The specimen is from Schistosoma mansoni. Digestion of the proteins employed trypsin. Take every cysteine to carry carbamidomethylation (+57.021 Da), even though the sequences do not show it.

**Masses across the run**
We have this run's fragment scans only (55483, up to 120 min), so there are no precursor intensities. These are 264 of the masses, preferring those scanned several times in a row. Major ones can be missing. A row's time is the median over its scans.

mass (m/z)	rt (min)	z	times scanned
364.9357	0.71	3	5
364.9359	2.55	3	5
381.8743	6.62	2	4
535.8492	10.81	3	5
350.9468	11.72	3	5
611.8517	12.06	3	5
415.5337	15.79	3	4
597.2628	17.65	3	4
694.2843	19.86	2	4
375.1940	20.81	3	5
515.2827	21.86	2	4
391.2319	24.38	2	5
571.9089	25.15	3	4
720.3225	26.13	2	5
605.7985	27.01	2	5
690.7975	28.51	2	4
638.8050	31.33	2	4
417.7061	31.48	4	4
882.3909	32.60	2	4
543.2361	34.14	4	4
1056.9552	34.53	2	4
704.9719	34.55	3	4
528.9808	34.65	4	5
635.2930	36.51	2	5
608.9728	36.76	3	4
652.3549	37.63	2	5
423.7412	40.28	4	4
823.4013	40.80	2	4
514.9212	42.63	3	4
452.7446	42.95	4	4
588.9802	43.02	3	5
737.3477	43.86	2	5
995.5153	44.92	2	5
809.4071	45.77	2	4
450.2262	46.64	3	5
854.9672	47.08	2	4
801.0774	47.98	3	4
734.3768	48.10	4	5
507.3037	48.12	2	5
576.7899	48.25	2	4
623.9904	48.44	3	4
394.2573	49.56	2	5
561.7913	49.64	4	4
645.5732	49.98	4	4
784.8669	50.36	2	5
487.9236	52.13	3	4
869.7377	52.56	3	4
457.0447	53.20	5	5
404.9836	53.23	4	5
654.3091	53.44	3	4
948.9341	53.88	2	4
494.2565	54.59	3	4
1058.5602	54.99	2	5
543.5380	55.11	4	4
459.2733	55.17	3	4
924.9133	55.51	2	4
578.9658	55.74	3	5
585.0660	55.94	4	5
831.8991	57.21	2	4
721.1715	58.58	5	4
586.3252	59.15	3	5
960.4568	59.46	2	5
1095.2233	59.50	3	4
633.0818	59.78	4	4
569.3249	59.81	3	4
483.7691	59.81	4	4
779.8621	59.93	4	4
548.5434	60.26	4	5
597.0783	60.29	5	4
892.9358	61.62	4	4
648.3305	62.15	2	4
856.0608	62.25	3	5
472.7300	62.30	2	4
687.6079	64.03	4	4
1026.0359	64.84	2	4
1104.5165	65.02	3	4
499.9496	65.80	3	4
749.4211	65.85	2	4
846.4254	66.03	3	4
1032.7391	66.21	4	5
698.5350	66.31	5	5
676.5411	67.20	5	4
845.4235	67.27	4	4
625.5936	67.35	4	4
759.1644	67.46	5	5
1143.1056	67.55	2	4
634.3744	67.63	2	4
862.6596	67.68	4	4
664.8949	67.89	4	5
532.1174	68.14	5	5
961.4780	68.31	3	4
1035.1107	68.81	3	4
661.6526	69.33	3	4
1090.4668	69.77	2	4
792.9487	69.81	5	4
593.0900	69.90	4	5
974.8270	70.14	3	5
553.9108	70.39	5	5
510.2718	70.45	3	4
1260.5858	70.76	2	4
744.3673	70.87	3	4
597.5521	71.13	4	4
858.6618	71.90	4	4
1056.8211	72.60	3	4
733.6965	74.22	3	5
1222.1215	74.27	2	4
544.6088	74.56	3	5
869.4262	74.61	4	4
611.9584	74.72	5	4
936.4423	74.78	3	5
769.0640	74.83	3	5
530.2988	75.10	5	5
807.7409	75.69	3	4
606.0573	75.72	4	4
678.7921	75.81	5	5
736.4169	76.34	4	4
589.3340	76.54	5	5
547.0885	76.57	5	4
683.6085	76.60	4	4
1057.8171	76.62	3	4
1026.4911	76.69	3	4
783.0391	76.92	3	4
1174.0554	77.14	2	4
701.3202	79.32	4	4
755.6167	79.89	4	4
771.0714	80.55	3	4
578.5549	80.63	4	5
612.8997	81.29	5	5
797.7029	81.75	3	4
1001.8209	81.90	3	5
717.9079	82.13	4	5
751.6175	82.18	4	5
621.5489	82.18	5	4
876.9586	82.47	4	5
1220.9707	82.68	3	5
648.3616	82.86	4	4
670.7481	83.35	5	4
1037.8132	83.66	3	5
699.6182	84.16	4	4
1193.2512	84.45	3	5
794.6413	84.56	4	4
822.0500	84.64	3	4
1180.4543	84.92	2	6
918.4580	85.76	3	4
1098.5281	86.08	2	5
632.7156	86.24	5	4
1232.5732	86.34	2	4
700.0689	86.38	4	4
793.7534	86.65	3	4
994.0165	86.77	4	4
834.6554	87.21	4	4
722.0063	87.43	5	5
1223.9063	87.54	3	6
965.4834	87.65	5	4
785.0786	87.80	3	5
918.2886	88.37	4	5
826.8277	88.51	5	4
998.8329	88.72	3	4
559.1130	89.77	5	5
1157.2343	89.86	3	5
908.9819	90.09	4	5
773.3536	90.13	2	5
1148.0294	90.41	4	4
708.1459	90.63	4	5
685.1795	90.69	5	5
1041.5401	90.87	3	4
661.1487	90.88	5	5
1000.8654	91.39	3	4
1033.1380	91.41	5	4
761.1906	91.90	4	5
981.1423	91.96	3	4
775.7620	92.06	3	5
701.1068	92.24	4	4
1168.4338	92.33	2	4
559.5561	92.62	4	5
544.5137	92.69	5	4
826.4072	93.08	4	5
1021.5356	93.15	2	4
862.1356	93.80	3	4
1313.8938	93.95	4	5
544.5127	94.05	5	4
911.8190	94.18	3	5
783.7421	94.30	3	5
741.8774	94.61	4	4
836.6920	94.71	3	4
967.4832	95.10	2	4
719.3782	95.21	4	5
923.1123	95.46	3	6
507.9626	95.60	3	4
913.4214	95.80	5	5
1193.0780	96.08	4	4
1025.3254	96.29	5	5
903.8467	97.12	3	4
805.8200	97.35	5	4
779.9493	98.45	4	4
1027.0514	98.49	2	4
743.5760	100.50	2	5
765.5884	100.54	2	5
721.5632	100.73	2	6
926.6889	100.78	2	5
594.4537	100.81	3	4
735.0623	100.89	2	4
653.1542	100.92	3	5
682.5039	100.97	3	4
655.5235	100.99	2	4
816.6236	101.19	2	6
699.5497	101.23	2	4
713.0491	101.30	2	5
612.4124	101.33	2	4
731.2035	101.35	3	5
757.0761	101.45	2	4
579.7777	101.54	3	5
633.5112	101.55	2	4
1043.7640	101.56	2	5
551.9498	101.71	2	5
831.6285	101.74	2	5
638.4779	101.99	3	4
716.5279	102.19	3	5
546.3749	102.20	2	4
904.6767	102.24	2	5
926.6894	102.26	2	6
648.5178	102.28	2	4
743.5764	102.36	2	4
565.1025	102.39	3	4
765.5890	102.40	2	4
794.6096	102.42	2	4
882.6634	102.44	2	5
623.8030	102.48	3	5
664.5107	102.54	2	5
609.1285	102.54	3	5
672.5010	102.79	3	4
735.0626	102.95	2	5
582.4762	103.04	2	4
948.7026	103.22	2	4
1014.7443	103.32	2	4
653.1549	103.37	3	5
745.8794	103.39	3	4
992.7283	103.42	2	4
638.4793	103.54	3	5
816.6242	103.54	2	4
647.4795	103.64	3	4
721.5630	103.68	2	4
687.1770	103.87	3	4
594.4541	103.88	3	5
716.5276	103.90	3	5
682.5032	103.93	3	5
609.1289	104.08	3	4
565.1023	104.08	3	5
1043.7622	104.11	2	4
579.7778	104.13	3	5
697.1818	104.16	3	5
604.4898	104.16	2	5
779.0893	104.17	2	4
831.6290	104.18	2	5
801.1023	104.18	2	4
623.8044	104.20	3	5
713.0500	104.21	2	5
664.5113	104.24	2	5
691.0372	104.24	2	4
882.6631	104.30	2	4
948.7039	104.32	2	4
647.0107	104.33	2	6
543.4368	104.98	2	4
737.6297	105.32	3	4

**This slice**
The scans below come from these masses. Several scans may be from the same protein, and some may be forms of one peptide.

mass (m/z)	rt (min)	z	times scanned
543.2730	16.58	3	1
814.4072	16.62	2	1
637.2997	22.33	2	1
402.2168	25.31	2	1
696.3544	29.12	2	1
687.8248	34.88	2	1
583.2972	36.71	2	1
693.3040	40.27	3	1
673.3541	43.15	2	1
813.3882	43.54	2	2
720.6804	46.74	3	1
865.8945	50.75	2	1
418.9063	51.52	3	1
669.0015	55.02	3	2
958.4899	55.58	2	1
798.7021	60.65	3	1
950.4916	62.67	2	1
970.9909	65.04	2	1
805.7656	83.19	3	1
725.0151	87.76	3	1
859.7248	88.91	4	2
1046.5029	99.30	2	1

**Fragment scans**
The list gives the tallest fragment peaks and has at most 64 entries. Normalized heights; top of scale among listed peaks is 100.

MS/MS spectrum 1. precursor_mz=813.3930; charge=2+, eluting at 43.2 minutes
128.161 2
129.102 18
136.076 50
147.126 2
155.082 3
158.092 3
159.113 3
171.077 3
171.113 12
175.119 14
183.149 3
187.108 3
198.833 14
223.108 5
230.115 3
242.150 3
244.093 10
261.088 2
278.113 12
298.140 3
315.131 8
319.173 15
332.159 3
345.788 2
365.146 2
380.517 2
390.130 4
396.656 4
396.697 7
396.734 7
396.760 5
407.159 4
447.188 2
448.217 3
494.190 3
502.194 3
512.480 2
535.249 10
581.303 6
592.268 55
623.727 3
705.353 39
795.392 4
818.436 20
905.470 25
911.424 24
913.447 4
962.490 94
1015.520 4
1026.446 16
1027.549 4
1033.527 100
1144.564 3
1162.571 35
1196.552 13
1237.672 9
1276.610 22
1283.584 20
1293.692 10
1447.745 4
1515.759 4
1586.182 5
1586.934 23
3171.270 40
Possible identities:
* VSYNEAGSLIGSEGSR	99%
Protein: KH domain-containing protein (A0A3Q0KL47)
Matched peaks: {"175.119": "y1", "319.173": "y3", "448.217": "y4", "535.249": "y5", "592.268": "y6", "705.353": "y7", "818.436": "y8", "905.470": "y9", "962.490": "y10", "1033.527": "y11", "1162.571": "y12", "1276.610": "y13", "187.108": "b2", "158.092": "y1-NH3", "1015.520": "y11-H2O", "1144.564": "y12-H2O", "332.159": "b3-H2O", "447.188": "b4-NH3", "159.113": "a2", "171.113": "internal-IG", "244.093": "internal-NE", "278.113": "internal-YN", "315.131": "internal-NEA", "365.146": "internal-SYN", "407.159": "internal-YNE", "494.190": "internal-SYNE", "136.076": "immonium Y"}

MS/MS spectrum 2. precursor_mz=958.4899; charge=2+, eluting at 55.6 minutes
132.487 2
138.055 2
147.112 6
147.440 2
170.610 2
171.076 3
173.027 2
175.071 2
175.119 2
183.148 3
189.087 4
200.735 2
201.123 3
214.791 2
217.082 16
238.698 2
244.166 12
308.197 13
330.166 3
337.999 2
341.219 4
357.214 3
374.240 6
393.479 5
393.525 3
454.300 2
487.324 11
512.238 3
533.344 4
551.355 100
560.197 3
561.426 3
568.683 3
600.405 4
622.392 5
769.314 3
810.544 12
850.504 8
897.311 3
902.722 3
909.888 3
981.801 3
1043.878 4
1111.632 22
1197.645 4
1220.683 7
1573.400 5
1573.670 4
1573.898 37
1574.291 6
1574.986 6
Possible identities:
* SELSTNSSM[Oxidation]LDLAPPLPK	99%
Protein: Eukaryotic translation initiation factor 3 subunit H (A0A3Q0KV84)
Matched peaks: {"147.112": "y1", "244.166": "y2", "454.300": "y4", "551.355": "y5", "622.392": "y6", "850.504": "y8", "1197.645": "y11", "217.082": "b2", "330.166": "b3", "1220.683": "y12-CH4SO", "189.087": "a2", "175.071": "internal-SS", "201.123": "internal-LS", "308.197": "internal-PPL"}

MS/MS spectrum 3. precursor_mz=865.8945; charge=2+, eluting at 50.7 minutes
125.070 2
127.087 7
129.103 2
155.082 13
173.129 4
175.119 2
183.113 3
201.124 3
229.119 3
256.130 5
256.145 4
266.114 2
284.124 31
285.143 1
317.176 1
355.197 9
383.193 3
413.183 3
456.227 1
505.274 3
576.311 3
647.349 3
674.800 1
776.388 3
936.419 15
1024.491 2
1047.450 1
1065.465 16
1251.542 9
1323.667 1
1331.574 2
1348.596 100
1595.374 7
Possible identities:
* GPEVPWECEAASSVGR	99%
Protein: Eukaryotic translation initiation factor 3 subunit H (A0A3Q0KV84)
Matched peaks: {"175.119": "y1", "505.274": "y5", "576.311": "y6", "647.349": "y7", "776.388": "y8", "936.419": "y9", "1065.465": "y10", "1251.542": "y11", "1348.596": "y12", "674.800": "y12++", "155.082": "b2", "284.124": "b3", "383.193": "b4", "1047.450": "y10-H2O", "1331.574": "y12-NH3", "266.114": "b3-H2O", "127.087": "a2", "256.130": "a3", "355.197": "a4", "201.124": "internal-EV-CO", "229.119": "internal-EV", "413.183": "internal-PWE"}

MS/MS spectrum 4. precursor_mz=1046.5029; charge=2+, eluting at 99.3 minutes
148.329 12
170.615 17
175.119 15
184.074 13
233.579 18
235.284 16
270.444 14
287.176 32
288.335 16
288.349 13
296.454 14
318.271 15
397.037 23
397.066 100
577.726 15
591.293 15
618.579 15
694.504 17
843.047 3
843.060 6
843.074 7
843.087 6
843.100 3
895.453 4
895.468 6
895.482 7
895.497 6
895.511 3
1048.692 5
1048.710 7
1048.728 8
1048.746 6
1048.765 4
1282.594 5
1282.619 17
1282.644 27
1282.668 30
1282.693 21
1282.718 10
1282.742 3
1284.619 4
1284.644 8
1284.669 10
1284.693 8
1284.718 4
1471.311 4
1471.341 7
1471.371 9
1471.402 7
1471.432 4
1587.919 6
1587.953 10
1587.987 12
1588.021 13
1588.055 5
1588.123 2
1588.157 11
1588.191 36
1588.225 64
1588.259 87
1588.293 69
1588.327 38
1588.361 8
Possible identities: no peptide assigned

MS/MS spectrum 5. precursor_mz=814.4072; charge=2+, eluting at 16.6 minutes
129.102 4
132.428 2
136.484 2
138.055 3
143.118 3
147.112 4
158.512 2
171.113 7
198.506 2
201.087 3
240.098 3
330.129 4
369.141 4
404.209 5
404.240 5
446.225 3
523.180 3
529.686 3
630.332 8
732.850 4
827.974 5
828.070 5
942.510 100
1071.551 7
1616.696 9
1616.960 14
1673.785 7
Possible identities:
* VAEEQEPSKNNQVR	90%
Protein: Putative troponin I (G4VJ45)
Matched peaks: {"630.332": "y5", "942.510": "y8", "1071.551": "y9", "171.113": "b2", "143.118": "a2", "201.087": "internal-AE", "330.129": "internal-AEE"}

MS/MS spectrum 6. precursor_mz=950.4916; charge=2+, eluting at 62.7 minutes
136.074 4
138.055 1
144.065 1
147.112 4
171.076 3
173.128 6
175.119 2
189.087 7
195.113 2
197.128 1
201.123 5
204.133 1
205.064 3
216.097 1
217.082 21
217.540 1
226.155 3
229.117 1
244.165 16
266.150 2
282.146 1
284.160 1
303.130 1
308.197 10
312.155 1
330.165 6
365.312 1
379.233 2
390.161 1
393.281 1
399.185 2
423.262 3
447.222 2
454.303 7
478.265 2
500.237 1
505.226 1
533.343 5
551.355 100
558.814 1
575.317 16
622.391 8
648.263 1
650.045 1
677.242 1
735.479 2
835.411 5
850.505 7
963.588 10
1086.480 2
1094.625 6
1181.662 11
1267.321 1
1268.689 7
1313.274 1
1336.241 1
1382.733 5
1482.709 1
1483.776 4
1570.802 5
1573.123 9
Compared with scan 2, the neutral mass is about 16.00 Da lighter. The peaks in common include that scan's b2, b3, y1, y2, y4, y5, y6 and y8. Moved by the same mass: that scan's y11 to 1181.662.
Possible identities:
* SELSTNSSMLDLAPPLPK	99%
Protein: Eukaryotic translation initiation factor 3 subunit H (A0A3Q0KV84)
Matched peaks: {"147.112": "y1", "244.165": "y2", "454.303": "y4", "551.355": "y5", "622.391": "y6", "735.479": "y7", "850.505": "y8", "963.588": "y9", "1094.625": "y10", "1181.662": "y11", "1268.689": "y12", "1382.733": "y13", "1483.776": "y14", "1570.802": "y15", "217.082": "b2", "330.165": "b3", "226.155": "y2-H2O", "312.155": "b3-H2O", "399.185": "b4-H2O", "500.237": "b5-H2O", "189.087": "a2", "173.128": "internal-LS-CO", "195.113": "internal-PP", "201.123": "internal-LS", "216.097": "internal-TN", "229.117": "internal-LD", "266.150": "internal-APP", "303.130": "internal-STN", "308.197": "internal-PPL", "379.233": "internal-LAPP", "390.161": "internal-STNS"}

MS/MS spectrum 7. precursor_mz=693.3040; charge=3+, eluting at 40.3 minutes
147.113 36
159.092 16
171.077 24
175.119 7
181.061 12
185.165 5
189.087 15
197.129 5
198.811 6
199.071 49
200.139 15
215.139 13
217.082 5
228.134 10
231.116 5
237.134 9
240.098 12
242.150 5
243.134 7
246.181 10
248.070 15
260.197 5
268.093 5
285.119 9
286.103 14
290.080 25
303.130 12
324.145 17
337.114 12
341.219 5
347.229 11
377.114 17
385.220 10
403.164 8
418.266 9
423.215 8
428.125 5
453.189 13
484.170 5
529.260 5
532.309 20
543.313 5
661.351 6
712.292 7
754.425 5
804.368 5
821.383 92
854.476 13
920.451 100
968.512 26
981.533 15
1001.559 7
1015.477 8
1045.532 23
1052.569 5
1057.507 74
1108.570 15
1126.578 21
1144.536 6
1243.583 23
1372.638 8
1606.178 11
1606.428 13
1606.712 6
Possible identities:
* ESSCEIEWHVCEGQTVK	99%
Protein: Quinolinate phosphoribosyltransferase [decarboxylating] (A0A5K4F3X5)
Matched peaks: {"147.113": "y1", "246.181": "y2", "347.229": "y3", "532.309": "y5", "661.351": "y6", "821.383": "y7", "920.451": "y8", "1057.507": "y9", "529.260": "y9++", "1243.583": "y10", "1372.638": "y11", "217.082": "b2", "199.071": "b2-H2O", "286.103": "b3-H2O", "189.087": "a2", "215.139": "internal-EI-CO", "237.134": "internal-HV", "243.134": "internal-EI", "248.070": "internal-SC", "290.080": "internal-CE", "324.145": "internal-WH", "377.114": "internal-SCE", "403.164": "internal-CEI", "423.215": "internal-WHV", "453.189": "internal-EWH", "159.092": "immonium W"}

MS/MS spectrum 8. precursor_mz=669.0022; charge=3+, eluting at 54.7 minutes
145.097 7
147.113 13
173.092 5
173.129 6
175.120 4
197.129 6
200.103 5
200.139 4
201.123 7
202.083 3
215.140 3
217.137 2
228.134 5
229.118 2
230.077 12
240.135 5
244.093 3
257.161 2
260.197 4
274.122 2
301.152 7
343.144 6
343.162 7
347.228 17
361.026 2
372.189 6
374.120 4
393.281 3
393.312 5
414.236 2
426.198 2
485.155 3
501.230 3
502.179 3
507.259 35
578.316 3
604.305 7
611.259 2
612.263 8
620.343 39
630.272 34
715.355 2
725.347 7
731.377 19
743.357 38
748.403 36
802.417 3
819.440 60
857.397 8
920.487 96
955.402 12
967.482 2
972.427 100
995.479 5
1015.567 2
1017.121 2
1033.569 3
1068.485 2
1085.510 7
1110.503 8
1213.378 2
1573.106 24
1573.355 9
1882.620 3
Possible identities:
* KQDEEINDLTAQLCSIK	99%
Protein: Putative troponin I (G4VJ45)
Matched peaks: {"147.113": "y1", "260.197": "y2", "347.228": "y3", "507.259": "y4", "620.343": "y5", "748.403": "y6", "819.440": "y7", "920.487": "y8", "1033.569": "y9", "257.161": "b2", "372.189": "b3", "501.230": "b4", "630.272": "b5", "743.357": "b6", "857.397": "b7", "972.427": "b8", "1085.510": "b9", "731.377": "y6-NH3", "802.417": "y7-NH3", "1015.567": "y9-H2O", "240.135": "b2-NH3", "612.263": "b5-H2O", "725.347": "b6-H2O", "955.402": "b8-NH3", "1068.485": "b9-NH3", "145.097": "internal-TA-CO", "173.092": "internal-TA", "173.129": "internal-SI-CO", "197.129": "internal-LT-H2O", "200.103": "internal-AQ", "200.139": "internal-IN-CO", "201.123": "internal-SI", "202.083": "internal-ND-CO", "215.140": "internal-LT", "228.134": "internal-IN", "229.118": "internal-DL", "230.077": "internal-ND", "244.093": "internal-QD", "274.122": "internal-LC", "301.152": "internal-TAQ", "343.162": "internal-IND", "374.120": "internal-DEE", "414.236": "internal-LTAQ", "502.179": "internal-QDEE"}

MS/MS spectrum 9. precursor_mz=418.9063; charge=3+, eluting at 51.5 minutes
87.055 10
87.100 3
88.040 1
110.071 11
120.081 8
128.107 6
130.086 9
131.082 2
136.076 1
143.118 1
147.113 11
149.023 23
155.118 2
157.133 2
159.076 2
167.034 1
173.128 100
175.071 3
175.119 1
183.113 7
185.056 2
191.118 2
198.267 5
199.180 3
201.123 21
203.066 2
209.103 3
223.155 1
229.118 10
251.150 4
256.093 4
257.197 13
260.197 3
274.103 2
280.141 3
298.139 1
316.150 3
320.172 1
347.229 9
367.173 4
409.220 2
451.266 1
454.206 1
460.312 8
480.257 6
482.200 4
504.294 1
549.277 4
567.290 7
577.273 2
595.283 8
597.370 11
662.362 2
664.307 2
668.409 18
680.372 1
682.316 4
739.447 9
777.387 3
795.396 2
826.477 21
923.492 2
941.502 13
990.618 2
Possible identities:
* SLLDSAAHLSLK	75%
* something else	25%
Matched peaks: {"147.113": "y1", "260.197": "y2", "347.229": "y3", "460.312": "y4", "597.370": "y5", "668.409": "y6", "739.447": "y7", "826.477": "y8", "941.502": "y9", "201.123": "b2", "795.396": "b8", "130.086": "y1-NH3", "923.492": "y9-H2O", "183.113": "b2-H2O", "777.387": "b8-H2O", "173.128": "a2", "131.082": "internal-SA-CO", "159.076": "internal-SA", "175.071": "internal-DS-CO", "185.056": "internal-DS-H2O", "203.066": "internal-DS", "209.103": "internal-AH", "223.155": "internal-HL-CO", "229.118": "internal-LD", "251.150": "internal-HL", "256.093": "internal-DSA-H2O", "274.103": "internal-DSA", "280.141": "internal-AAH", "298.139": "internal-LDS-H2O", "316.150": "internal-LDS", "367.173": "internal-SAAH", "409.220": "internal-AHLS", "451.266": "internal-HLSL", "88.040": "immonium D", "110.071": "immonium H"}

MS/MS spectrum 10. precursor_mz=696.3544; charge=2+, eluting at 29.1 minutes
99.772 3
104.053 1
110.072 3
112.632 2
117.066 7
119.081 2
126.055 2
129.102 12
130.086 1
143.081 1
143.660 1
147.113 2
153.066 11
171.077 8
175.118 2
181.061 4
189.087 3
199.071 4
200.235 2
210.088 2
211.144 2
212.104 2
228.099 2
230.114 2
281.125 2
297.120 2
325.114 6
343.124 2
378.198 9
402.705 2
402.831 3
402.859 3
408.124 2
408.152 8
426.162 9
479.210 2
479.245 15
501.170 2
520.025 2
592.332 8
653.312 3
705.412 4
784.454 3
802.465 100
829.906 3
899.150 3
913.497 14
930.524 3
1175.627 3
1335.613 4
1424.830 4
Possible identities:
* ESGSTQPLLTSGSK	99%
Protein: KH domain-containing protein (A0A3Q0KL47)
Matched peaks: {"147.113": "y1", "378.198": "y4", "479.245": "y5", "592.332": "y6", "705.412": "y7", "802.465": "y8", "930.524": "y9", "1175.627": "y12", "129.102": "y1-H2O", "130.086": "y1-NH3", "784.454": "y8-H2O", "913.497": "y9-NH3", "199.071": "b2-H2O", "343.124": "b4-H2O", "189.087": "a2", "211.144": "internal-PL", "212.104": "internal-TQ-H2O", "230.114": "internal-TQ"}

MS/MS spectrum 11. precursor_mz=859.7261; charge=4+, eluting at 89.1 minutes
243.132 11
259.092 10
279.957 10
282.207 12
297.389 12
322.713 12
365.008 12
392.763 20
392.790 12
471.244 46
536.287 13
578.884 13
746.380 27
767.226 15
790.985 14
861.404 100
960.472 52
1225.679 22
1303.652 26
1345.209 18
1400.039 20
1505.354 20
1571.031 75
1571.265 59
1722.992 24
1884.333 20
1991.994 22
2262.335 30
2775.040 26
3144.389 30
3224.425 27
Possible identities:
* VLEEIPVVIHNSHLVNILLTEIVDNQELSR	60%
* something else	40%
Protein: Eukaryotic translation initiation factor 3 subunit H (A0A3Q0KV84), if the peptide is right
Matched peaks: {"746.380": "y6", "861.404": "y7", "960.472": "y8", "1303.652": "y11", "471.244": "b4"}

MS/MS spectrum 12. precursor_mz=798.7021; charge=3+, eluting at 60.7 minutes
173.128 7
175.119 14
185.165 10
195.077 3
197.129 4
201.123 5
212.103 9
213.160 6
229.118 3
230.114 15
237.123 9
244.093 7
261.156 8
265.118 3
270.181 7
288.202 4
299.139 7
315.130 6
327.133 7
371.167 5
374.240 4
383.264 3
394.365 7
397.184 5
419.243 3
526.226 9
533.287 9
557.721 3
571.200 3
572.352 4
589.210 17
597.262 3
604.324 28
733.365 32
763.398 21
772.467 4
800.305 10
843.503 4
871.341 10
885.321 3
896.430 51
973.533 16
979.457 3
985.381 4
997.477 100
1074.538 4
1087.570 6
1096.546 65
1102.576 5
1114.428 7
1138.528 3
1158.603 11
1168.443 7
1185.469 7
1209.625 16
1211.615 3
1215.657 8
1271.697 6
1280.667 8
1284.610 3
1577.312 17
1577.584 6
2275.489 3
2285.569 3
Possible identities:
* TQEDDPNANEALVTYEANMIR	99%
Protein: Eukaryotic translation initiation factor 3 subunit H (A0A3Q0KV84)
Matched peaks: {"175.119": "y1", "288.202": "y2", "419.243": "y3", "533.287": "y4", "604.324": "y5", "733.365": "y6", "896.430": "y7", "997.477": "y8", "1096.546": "y9", "1209.625": "y10", "1280.667": "y11", "230.114": "b2", "589.210": "b5", "800.305": "b7", "871.341": "b8", "985.381": "b9", "1114.428": "b10", "1185.469": "b11", "212.103": "b2-H2O", "571.200": "b5-H2O", "1168.443": "b11-NH3", "173.128": "internal-VT-CO", "185.165": "internal-LV-CO", "201.123": "internal-VT", "213.160": "internal-LV", "237.123": "internal-TY-CO", "244.093": "internal-NE", "265.118": "internal-TY", "315.130": "internal-ANE", "397.184": "internal-PNAN", "526.226": "internal-PNANE", "597.262": "internal-PNANEA"}

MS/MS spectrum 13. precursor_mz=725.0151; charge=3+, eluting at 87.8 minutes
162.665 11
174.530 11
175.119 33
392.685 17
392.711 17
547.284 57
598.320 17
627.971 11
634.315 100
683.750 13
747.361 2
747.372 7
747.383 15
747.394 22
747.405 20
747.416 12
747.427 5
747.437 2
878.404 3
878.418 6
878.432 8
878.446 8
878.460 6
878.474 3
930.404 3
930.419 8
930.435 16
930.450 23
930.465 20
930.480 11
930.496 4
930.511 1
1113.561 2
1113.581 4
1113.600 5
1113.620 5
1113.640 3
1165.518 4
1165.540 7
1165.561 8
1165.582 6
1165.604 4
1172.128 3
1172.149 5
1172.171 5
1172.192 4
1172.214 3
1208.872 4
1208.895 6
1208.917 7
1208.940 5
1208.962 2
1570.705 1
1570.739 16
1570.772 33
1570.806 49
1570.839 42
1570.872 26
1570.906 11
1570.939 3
Possible identities:
* TPGFGLVEEYAMMISGVSER	90%
Protein: Quinolinate phosphoribosyltransferase [decarboxylating] (A0A5K4F3X5)
Matched peaks: {"175.119": "y1", "547.284": "y5", "634.315": "y6", "747.405": "y7", "878.446": "y8", "930.450": "b9"}

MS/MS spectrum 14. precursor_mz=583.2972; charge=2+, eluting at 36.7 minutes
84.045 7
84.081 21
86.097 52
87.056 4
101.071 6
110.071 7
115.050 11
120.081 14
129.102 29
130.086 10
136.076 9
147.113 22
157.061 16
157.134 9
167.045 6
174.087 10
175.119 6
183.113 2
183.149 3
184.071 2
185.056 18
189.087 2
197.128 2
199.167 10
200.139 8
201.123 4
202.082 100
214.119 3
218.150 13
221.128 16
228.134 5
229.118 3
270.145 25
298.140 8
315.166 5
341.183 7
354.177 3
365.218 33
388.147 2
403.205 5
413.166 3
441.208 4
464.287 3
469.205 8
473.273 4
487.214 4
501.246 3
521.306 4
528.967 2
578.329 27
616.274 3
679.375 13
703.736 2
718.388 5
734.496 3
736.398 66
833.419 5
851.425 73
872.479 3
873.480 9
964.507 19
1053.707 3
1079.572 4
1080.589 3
Possible identities:
* SNLN[Deamidated]GTGGVFAK	99%
Protein: Putative troponin I (G4VJ45)
Matched peaks: {"147.113": "y1", "218.150": "y2", "365.218": "y3", "464.287": "y4", "521.306": "y5", "578.329": "y6", "679.375": "y7", "736.398": "y8", "851.425": "y9", "964.507": "y10", "202.082": "b2", "315.166": "b3", "487.214": "b5", "129.102": "y1-H2O", "130.086": "y1-NH3", "200.139": "y2-H2O", "201.123": "y2-NH3", "718.388": "y8-H2O", "833.419": "y9-H2O", "184.071": "b2-H2O", "185.056": "b2-NH3", "298.140": "b3-NH3", "413.166": "b4-NH3", "469.205": "b5-H2O", "174.087": "a2", "115.050": "internal-GG", "214.119": "internal-GGV", "228.134": "internal-NL", "229.118": "internal-LN[Deamidated]", "84.081": "immonium K-NH3", "86.097": "immonium L/I", "87.056": "immonium N", "120.081": "immonium F"}

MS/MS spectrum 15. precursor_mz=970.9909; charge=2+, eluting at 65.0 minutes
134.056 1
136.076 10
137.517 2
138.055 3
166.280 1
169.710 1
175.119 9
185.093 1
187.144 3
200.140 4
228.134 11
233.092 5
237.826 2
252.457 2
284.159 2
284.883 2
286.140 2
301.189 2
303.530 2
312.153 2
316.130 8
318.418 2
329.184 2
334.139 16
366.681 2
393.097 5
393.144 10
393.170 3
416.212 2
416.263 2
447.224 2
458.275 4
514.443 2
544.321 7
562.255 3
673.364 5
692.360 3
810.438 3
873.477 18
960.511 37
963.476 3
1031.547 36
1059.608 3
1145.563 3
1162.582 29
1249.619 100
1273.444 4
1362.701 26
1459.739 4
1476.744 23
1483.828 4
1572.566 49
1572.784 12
Possible identities:
* YSTLNLSMASSLEQQLR	99%
Protein: Eukaryotic translation initiation factor 3 subunit H (A0A3Q0KV84)
Matched peaks: {"175.119": "y1", "416.263": "y3", "544.321": "y4", "673.364": "y5", "873.477": "y7", "960.511": "y8", "1031.547": "y9", "1162.582": "y10", "1249.619": "y11", "1362.701": "y12", "1476.744": "y13", "692.360": "b6", "1145.563": "y10-NH3", "233.092": "b2-H2O", "334.139": "b3-H2O", "447.224": "b4-H2O", "562.255": "b5-NH3", "200.140": "internal-LN-CO", "228.134": "internal-LN", "329.184": "internal-TLN", "416.212": "internal-STLN", "136.076": "immonium Y"}

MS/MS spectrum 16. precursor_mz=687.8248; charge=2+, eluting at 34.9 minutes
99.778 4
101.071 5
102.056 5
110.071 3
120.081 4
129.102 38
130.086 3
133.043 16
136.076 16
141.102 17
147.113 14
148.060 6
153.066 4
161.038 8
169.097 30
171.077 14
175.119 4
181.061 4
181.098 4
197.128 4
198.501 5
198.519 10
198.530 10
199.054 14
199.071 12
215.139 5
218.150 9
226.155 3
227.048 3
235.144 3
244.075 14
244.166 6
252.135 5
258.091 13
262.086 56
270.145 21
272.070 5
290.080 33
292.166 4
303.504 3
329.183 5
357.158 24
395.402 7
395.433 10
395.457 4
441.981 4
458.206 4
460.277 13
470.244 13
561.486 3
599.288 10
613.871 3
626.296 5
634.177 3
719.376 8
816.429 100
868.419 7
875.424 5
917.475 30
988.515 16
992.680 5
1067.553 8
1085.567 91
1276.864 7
Possible identities:
* CEPATPCVIEAK	99%
Protein: Uncharacterized protein (A0A5K4FB47)
Matched peaks: {"147.113": "y1", "218.150": "y2", "460.277": "y4", "719.376": "y6", "816.429": "y7", "917.475": "y8", "988.515": "y9", "1085.567": "y10", "290.080": "b2", "129.102": "y1-H2O", "130.086": "y1-NH3", "329.183": "y3-H2O", "1067.553": "y10-H2O", "272.070": "b2-H2O", "133.043": "a1", "262.086": "a2", "141.102": "internal-PA-CO", "169.097": "internal-PA", "252.135": "internal-PAT-H2O", "258.091": "internal-PC", "270.145": "internal-PAT", "357.158": "internal-PCV", "458.206": "internal-TPCV", "470.244": "internal-PCVI", "599.288": "internal-PCVIE", "626.296": "internal-PATPCV", "102.056": "immonium E"}

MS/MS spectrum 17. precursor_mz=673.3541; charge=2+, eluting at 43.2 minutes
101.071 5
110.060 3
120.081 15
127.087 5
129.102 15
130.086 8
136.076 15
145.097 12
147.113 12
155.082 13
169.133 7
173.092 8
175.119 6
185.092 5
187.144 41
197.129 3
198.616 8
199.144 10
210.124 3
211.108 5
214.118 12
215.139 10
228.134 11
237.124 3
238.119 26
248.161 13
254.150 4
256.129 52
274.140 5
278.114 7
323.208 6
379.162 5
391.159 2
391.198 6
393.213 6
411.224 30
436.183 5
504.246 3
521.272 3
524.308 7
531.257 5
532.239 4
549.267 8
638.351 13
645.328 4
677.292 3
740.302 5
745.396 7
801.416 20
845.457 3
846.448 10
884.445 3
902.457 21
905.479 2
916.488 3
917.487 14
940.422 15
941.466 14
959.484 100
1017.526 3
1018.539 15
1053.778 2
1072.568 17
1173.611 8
Possible identities:
* ATTLGTYNIYTK	99%
Protein: Uncharacterized protein (A0A5K4FB47)
Matched peaks: {"147.113": "y1", "248.161": "y2", "411.224": "y3", "524.308": "y4", "638.351": "y5", "801.416": "y6", "902.457": "y7", "959.484": "y8", "1072.568": "y9", "1173.611": "y10", "173.092": "b2", "274.140": "b3", "129.102": "y1-H2O", "130.086": "y1-NH3", "393.213": "y3-H2O", "884.445": "y7-H2O", "941.466": "y8-H2O", "155.082": "b2-H2O", "256.129": "b3-H2O", "145.097": "a2", "187.144": "internal-TL-CO", "197.129": "internal-TL-H2O", "215.139": "internal-TL", "228.134": "internal-NI", "278.114": "internal-YN", "379.162": "internal-TYN", "391.198": "internal-YNI", "436.183": "internal-GTYN", "136.076": "immonium Y"}

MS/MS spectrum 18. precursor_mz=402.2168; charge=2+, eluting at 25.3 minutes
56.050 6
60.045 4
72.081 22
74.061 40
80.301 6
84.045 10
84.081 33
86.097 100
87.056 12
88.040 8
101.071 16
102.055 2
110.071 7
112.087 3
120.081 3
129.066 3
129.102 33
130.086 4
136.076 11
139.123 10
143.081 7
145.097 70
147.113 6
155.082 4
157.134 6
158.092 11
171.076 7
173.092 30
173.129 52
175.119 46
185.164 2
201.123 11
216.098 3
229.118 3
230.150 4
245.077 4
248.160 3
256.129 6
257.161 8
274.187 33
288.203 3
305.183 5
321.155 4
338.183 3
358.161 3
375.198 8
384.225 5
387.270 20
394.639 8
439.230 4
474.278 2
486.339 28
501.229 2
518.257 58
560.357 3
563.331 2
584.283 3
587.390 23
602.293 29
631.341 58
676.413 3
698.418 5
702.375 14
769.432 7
Possible identities:
* TAIDEVR	99%
Protein: Quinolinate phosphoribosyltransferase [decarboxylating] (A0A5K4F3X5)
Matched peaks: {"175.119": "y1", "274.187": "y2", "518.257": "y4", "631.341": "y5", "702.375": "y6", "173.092": "b2", "158.092": "y1-NH3", "257.161": "y2-NH3", "501.229": "y4-NH3", "155.082": "b2-H2O", "74.061": "a1", "145.097": "a2", "201.123": "internal-ID-CO", "229.118": "internal-ID", "245.077": "internal-DE", "358.161": "internal-IDE", "72.081": "immonium V", "84.045": "immonium E-H2O", "86.097": "immonium L/I", "88.040": "immonium D", "102.055": "immonium E", "112.087": "immonium R-NH3"}

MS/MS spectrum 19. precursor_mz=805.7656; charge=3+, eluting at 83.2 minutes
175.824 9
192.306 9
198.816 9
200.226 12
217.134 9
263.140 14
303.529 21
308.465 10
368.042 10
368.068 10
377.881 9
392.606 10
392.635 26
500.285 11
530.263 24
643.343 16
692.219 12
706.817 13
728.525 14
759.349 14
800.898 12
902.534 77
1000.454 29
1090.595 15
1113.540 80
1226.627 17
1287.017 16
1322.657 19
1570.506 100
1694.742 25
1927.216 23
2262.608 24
Possible identities:
* VYIDMHSPGIIVGMPFVDAILK	90%
Protein: Quinolinate phosphoribosyltransferase [decarboxylating] (A0A5K4F3X5)
Matched peaks: {"902.534": "y8", "1090.595": "y10", "263.140": "b2", "759.349": "b6", "1000.454": "b9", "1113.540": "b10", "1226.627": "b11", "530.263": "internal-PFVDA", "643.343": "internal-PFVDAI"}

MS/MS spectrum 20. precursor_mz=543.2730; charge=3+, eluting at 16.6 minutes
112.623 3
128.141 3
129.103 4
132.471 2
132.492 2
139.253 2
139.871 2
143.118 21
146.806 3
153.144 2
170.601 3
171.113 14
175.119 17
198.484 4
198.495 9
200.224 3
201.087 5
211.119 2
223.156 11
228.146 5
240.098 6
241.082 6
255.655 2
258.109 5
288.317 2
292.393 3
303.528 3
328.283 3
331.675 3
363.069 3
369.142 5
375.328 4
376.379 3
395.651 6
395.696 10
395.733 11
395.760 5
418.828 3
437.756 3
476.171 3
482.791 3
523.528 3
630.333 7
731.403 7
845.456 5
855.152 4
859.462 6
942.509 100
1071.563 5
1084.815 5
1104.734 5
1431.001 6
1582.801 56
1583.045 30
The same neutral mass as scan 5, in a different charge state and at about the same time. The peaks in common include scan 5's b2, y5, y8 and y9.
Possible identities:
* VAEEQEPSKNNQVR	90%
Protein: Putative troponin I (G4VJ45)
Matched peaks: {"175.119": "y1", "630.333": "y5", "845.456": "y7", "942.509": "y8", "1071.563": "y9", "171.113": "b2", "143.118": "a2"}

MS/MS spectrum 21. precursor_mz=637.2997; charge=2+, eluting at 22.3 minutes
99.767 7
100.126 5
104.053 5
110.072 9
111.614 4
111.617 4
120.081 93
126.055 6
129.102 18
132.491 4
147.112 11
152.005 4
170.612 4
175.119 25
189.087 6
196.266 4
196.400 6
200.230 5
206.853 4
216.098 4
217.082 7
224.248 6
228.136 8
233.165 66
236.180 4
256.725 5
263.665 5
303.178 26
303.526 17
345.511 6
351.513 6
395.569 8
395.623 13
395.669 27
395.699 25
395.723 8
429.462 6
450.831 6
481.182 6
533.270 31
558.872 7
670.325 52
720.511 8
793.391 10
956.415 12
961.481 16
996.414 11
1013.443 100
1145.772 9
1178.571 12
Possible identities:
* FLGGNDHTEQR	99%
Protein: Putative troponin I (G4VJ45)
Matched peaks: {"175.119": "y1", "303.178": "y2", "533.270": "y4", "670.325": "y5", "956.415": "y8", "1013.443": "y9", "996.414": "y9-NH3", "233.165": "a2", "228.136": "internal-LGG", "110.072": "immonium H", "120.081": "immonium F"}

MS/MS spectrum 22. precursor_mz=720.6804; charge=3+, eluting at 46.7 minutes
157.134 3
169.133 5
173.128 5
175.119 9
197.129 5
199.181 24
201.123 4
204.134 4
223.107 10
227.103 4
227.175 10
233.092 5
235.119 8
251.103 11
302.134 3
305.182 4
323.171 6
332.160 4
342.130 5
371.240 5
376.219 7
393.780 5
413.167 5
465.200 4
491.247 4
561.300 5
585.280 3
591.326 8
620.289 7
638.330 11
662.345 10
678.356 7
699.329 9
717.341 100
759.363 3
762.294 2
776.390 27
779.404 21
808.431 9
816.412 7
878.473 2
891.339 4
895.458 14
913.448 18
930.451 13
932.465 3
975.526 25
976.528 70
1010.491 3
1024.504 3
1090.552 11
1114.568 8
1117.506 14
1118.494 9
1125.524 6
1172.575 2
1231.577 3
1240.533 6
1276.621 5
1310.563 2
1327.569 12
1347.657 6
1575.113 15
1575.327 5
Possible identities:
* LLEDEKMEEINVPEDATGK	90%
Protein: Putative 4.1 G protein (G4VFT3)
Matched peaks: {"204.134": "y2", "305.182": "y3", "376.219": "y4", "491.247": "y5", "620.289": "y6", "717.341": "y7", "816.412": "y8", "930.451": "y9", "1172.575": "y11", "227.175": "b2", "1117.506": "b9", "302.134": "y6-NH3++", "699.329": "y7-H2O", "199.181": "a2", "342.130": "internal-PED", "413.167": "internal-PEDA"}

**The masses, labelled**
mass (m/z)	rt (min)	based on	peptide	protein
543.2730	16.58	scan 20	VAEEQEPSKNNQVR	Putative troponin I (G4VJ45)
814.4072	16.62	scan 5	VAEEQEPSKNNQVR	Putative troponin I (G4VJ45)
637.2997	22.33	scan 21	FLGGNDHTEQR	Putative troponin I (G4VJ45)
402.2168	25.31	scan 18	TAIDEVR	Quinolinate phosphoribosyltransferase [decarboxylating] (A0A5K4F3X5)
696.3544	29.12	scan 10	ESGSTQPLLTSGSK	KH domain-containing protein (A0A3Q0KL47)
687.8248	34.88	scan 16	CEPATPCVIEAK	Uncharacterized protein (A0A5K4FB47)
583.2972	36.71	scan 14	SNLN[Deamidated]GTGGVFAK	Putative troponin I (G4VJ45)
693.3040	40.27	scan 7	ESSCEIEWHVCEGQTVK	Quinolinate phosphoribosyltransferase [decarboxylating] (A0A5K4F3X5)
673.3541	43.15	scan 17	ATTLGTYNIYTK	Uncharacterized protein (A0A5K4FB47)
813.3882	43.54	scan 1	VSYNEAGSLIGSEGSR	KH domain-containing protein (A0A3Q0KL47)
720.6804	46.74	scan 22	LLEDEKMEEINVPEDATGK	Putative 4.1 G protein (G4VFT3)
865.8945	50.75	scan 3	GPEVPWECEAASSVGR	Eukaryotic translation initiation factor 3 subunit H (A0A3Q0KV84)
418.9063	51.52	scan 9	SLLDSAAHLSLK (uncertain)	-
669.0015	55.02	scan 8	KQDEEINDLTAQLCSIK	Putative troponin I (G4VJ45)
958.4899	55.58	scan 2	SELSTNSSM[Oxidation]LDLAPPLPK	Eukaryotic translation initiation factor 3 subunit H (A0A3Q0KV84)
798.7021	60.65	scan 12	TQEDDPNANEALVTYEANMIR	Eukaryotic translation initiation factor 3 subunit H (A0A3Q0KV84)
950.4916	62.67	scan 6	SELSTNSSMLDLAPPLPK	Eukaryotic translation initiation factor 3 subunit H (A0A3Q0KV84)
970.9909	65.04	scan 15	YSTLNLSMASSLEQQLR	Eukaryotic translation initiation factor 3 subunit H (A0A3Q0KV84)
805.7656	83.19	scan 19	VYIDMHSPGIIVGMPFVDAILK	Quinolinate phosphoribosyltransferase [decarboxylating] (A0A5K4F3X5)
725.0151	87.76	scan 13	TPGFGLVEEYAMMISGVSER	Quinolinate phosphoribosyltransferase [decarboxylating] (A0A5K4F3X5)
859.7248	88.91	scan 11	VLEEIPVVIHNSHLVNILLTEIVDNQELSR (uncertain)	Eukaryotic translation initiation factor 3 subunit H (A0A3Q0KV84), if the peptide is right
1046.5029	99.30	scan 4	unassigned	-

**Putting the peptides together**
- Scans 1 and 10: 2 peptides of KH domain-containing protein (A0A3Q0KL47). These scans cover residues 215-228 and 1267-1282 of its 2081 residues.
- Scans 2, 3, 6, 12 and 15: 4 peptides of Eukaryotic translation initiation factor 3 subunit H (A0A3Q0KV84). These scans cover residues 63-83, 169-184, 220-237 and 243-259 of its 351 residues. Scan 11 may belong here too.
- Scans 5, 8, 14, 20 and 21: 4 peptides of Putative troponin I (G4VJ45). These scans cover residues 64-74, 149-162, 253-269 and 324-335 of its 337 residues.
- Scans 7, 13, 18 and 19: 4 peptides of Quinolinate phosphoribosyltransferase [decarboxylating] (A0A5K4F3X5). These scans cover residues 40-78, 138-157 and 175-181 of its 554 residues.
- Scans 16 and 17: 2 peptides of Uncharacterized protein (A0A5K4FB47). These scans cover residues 19-30 and 48-59 of its 236 residues.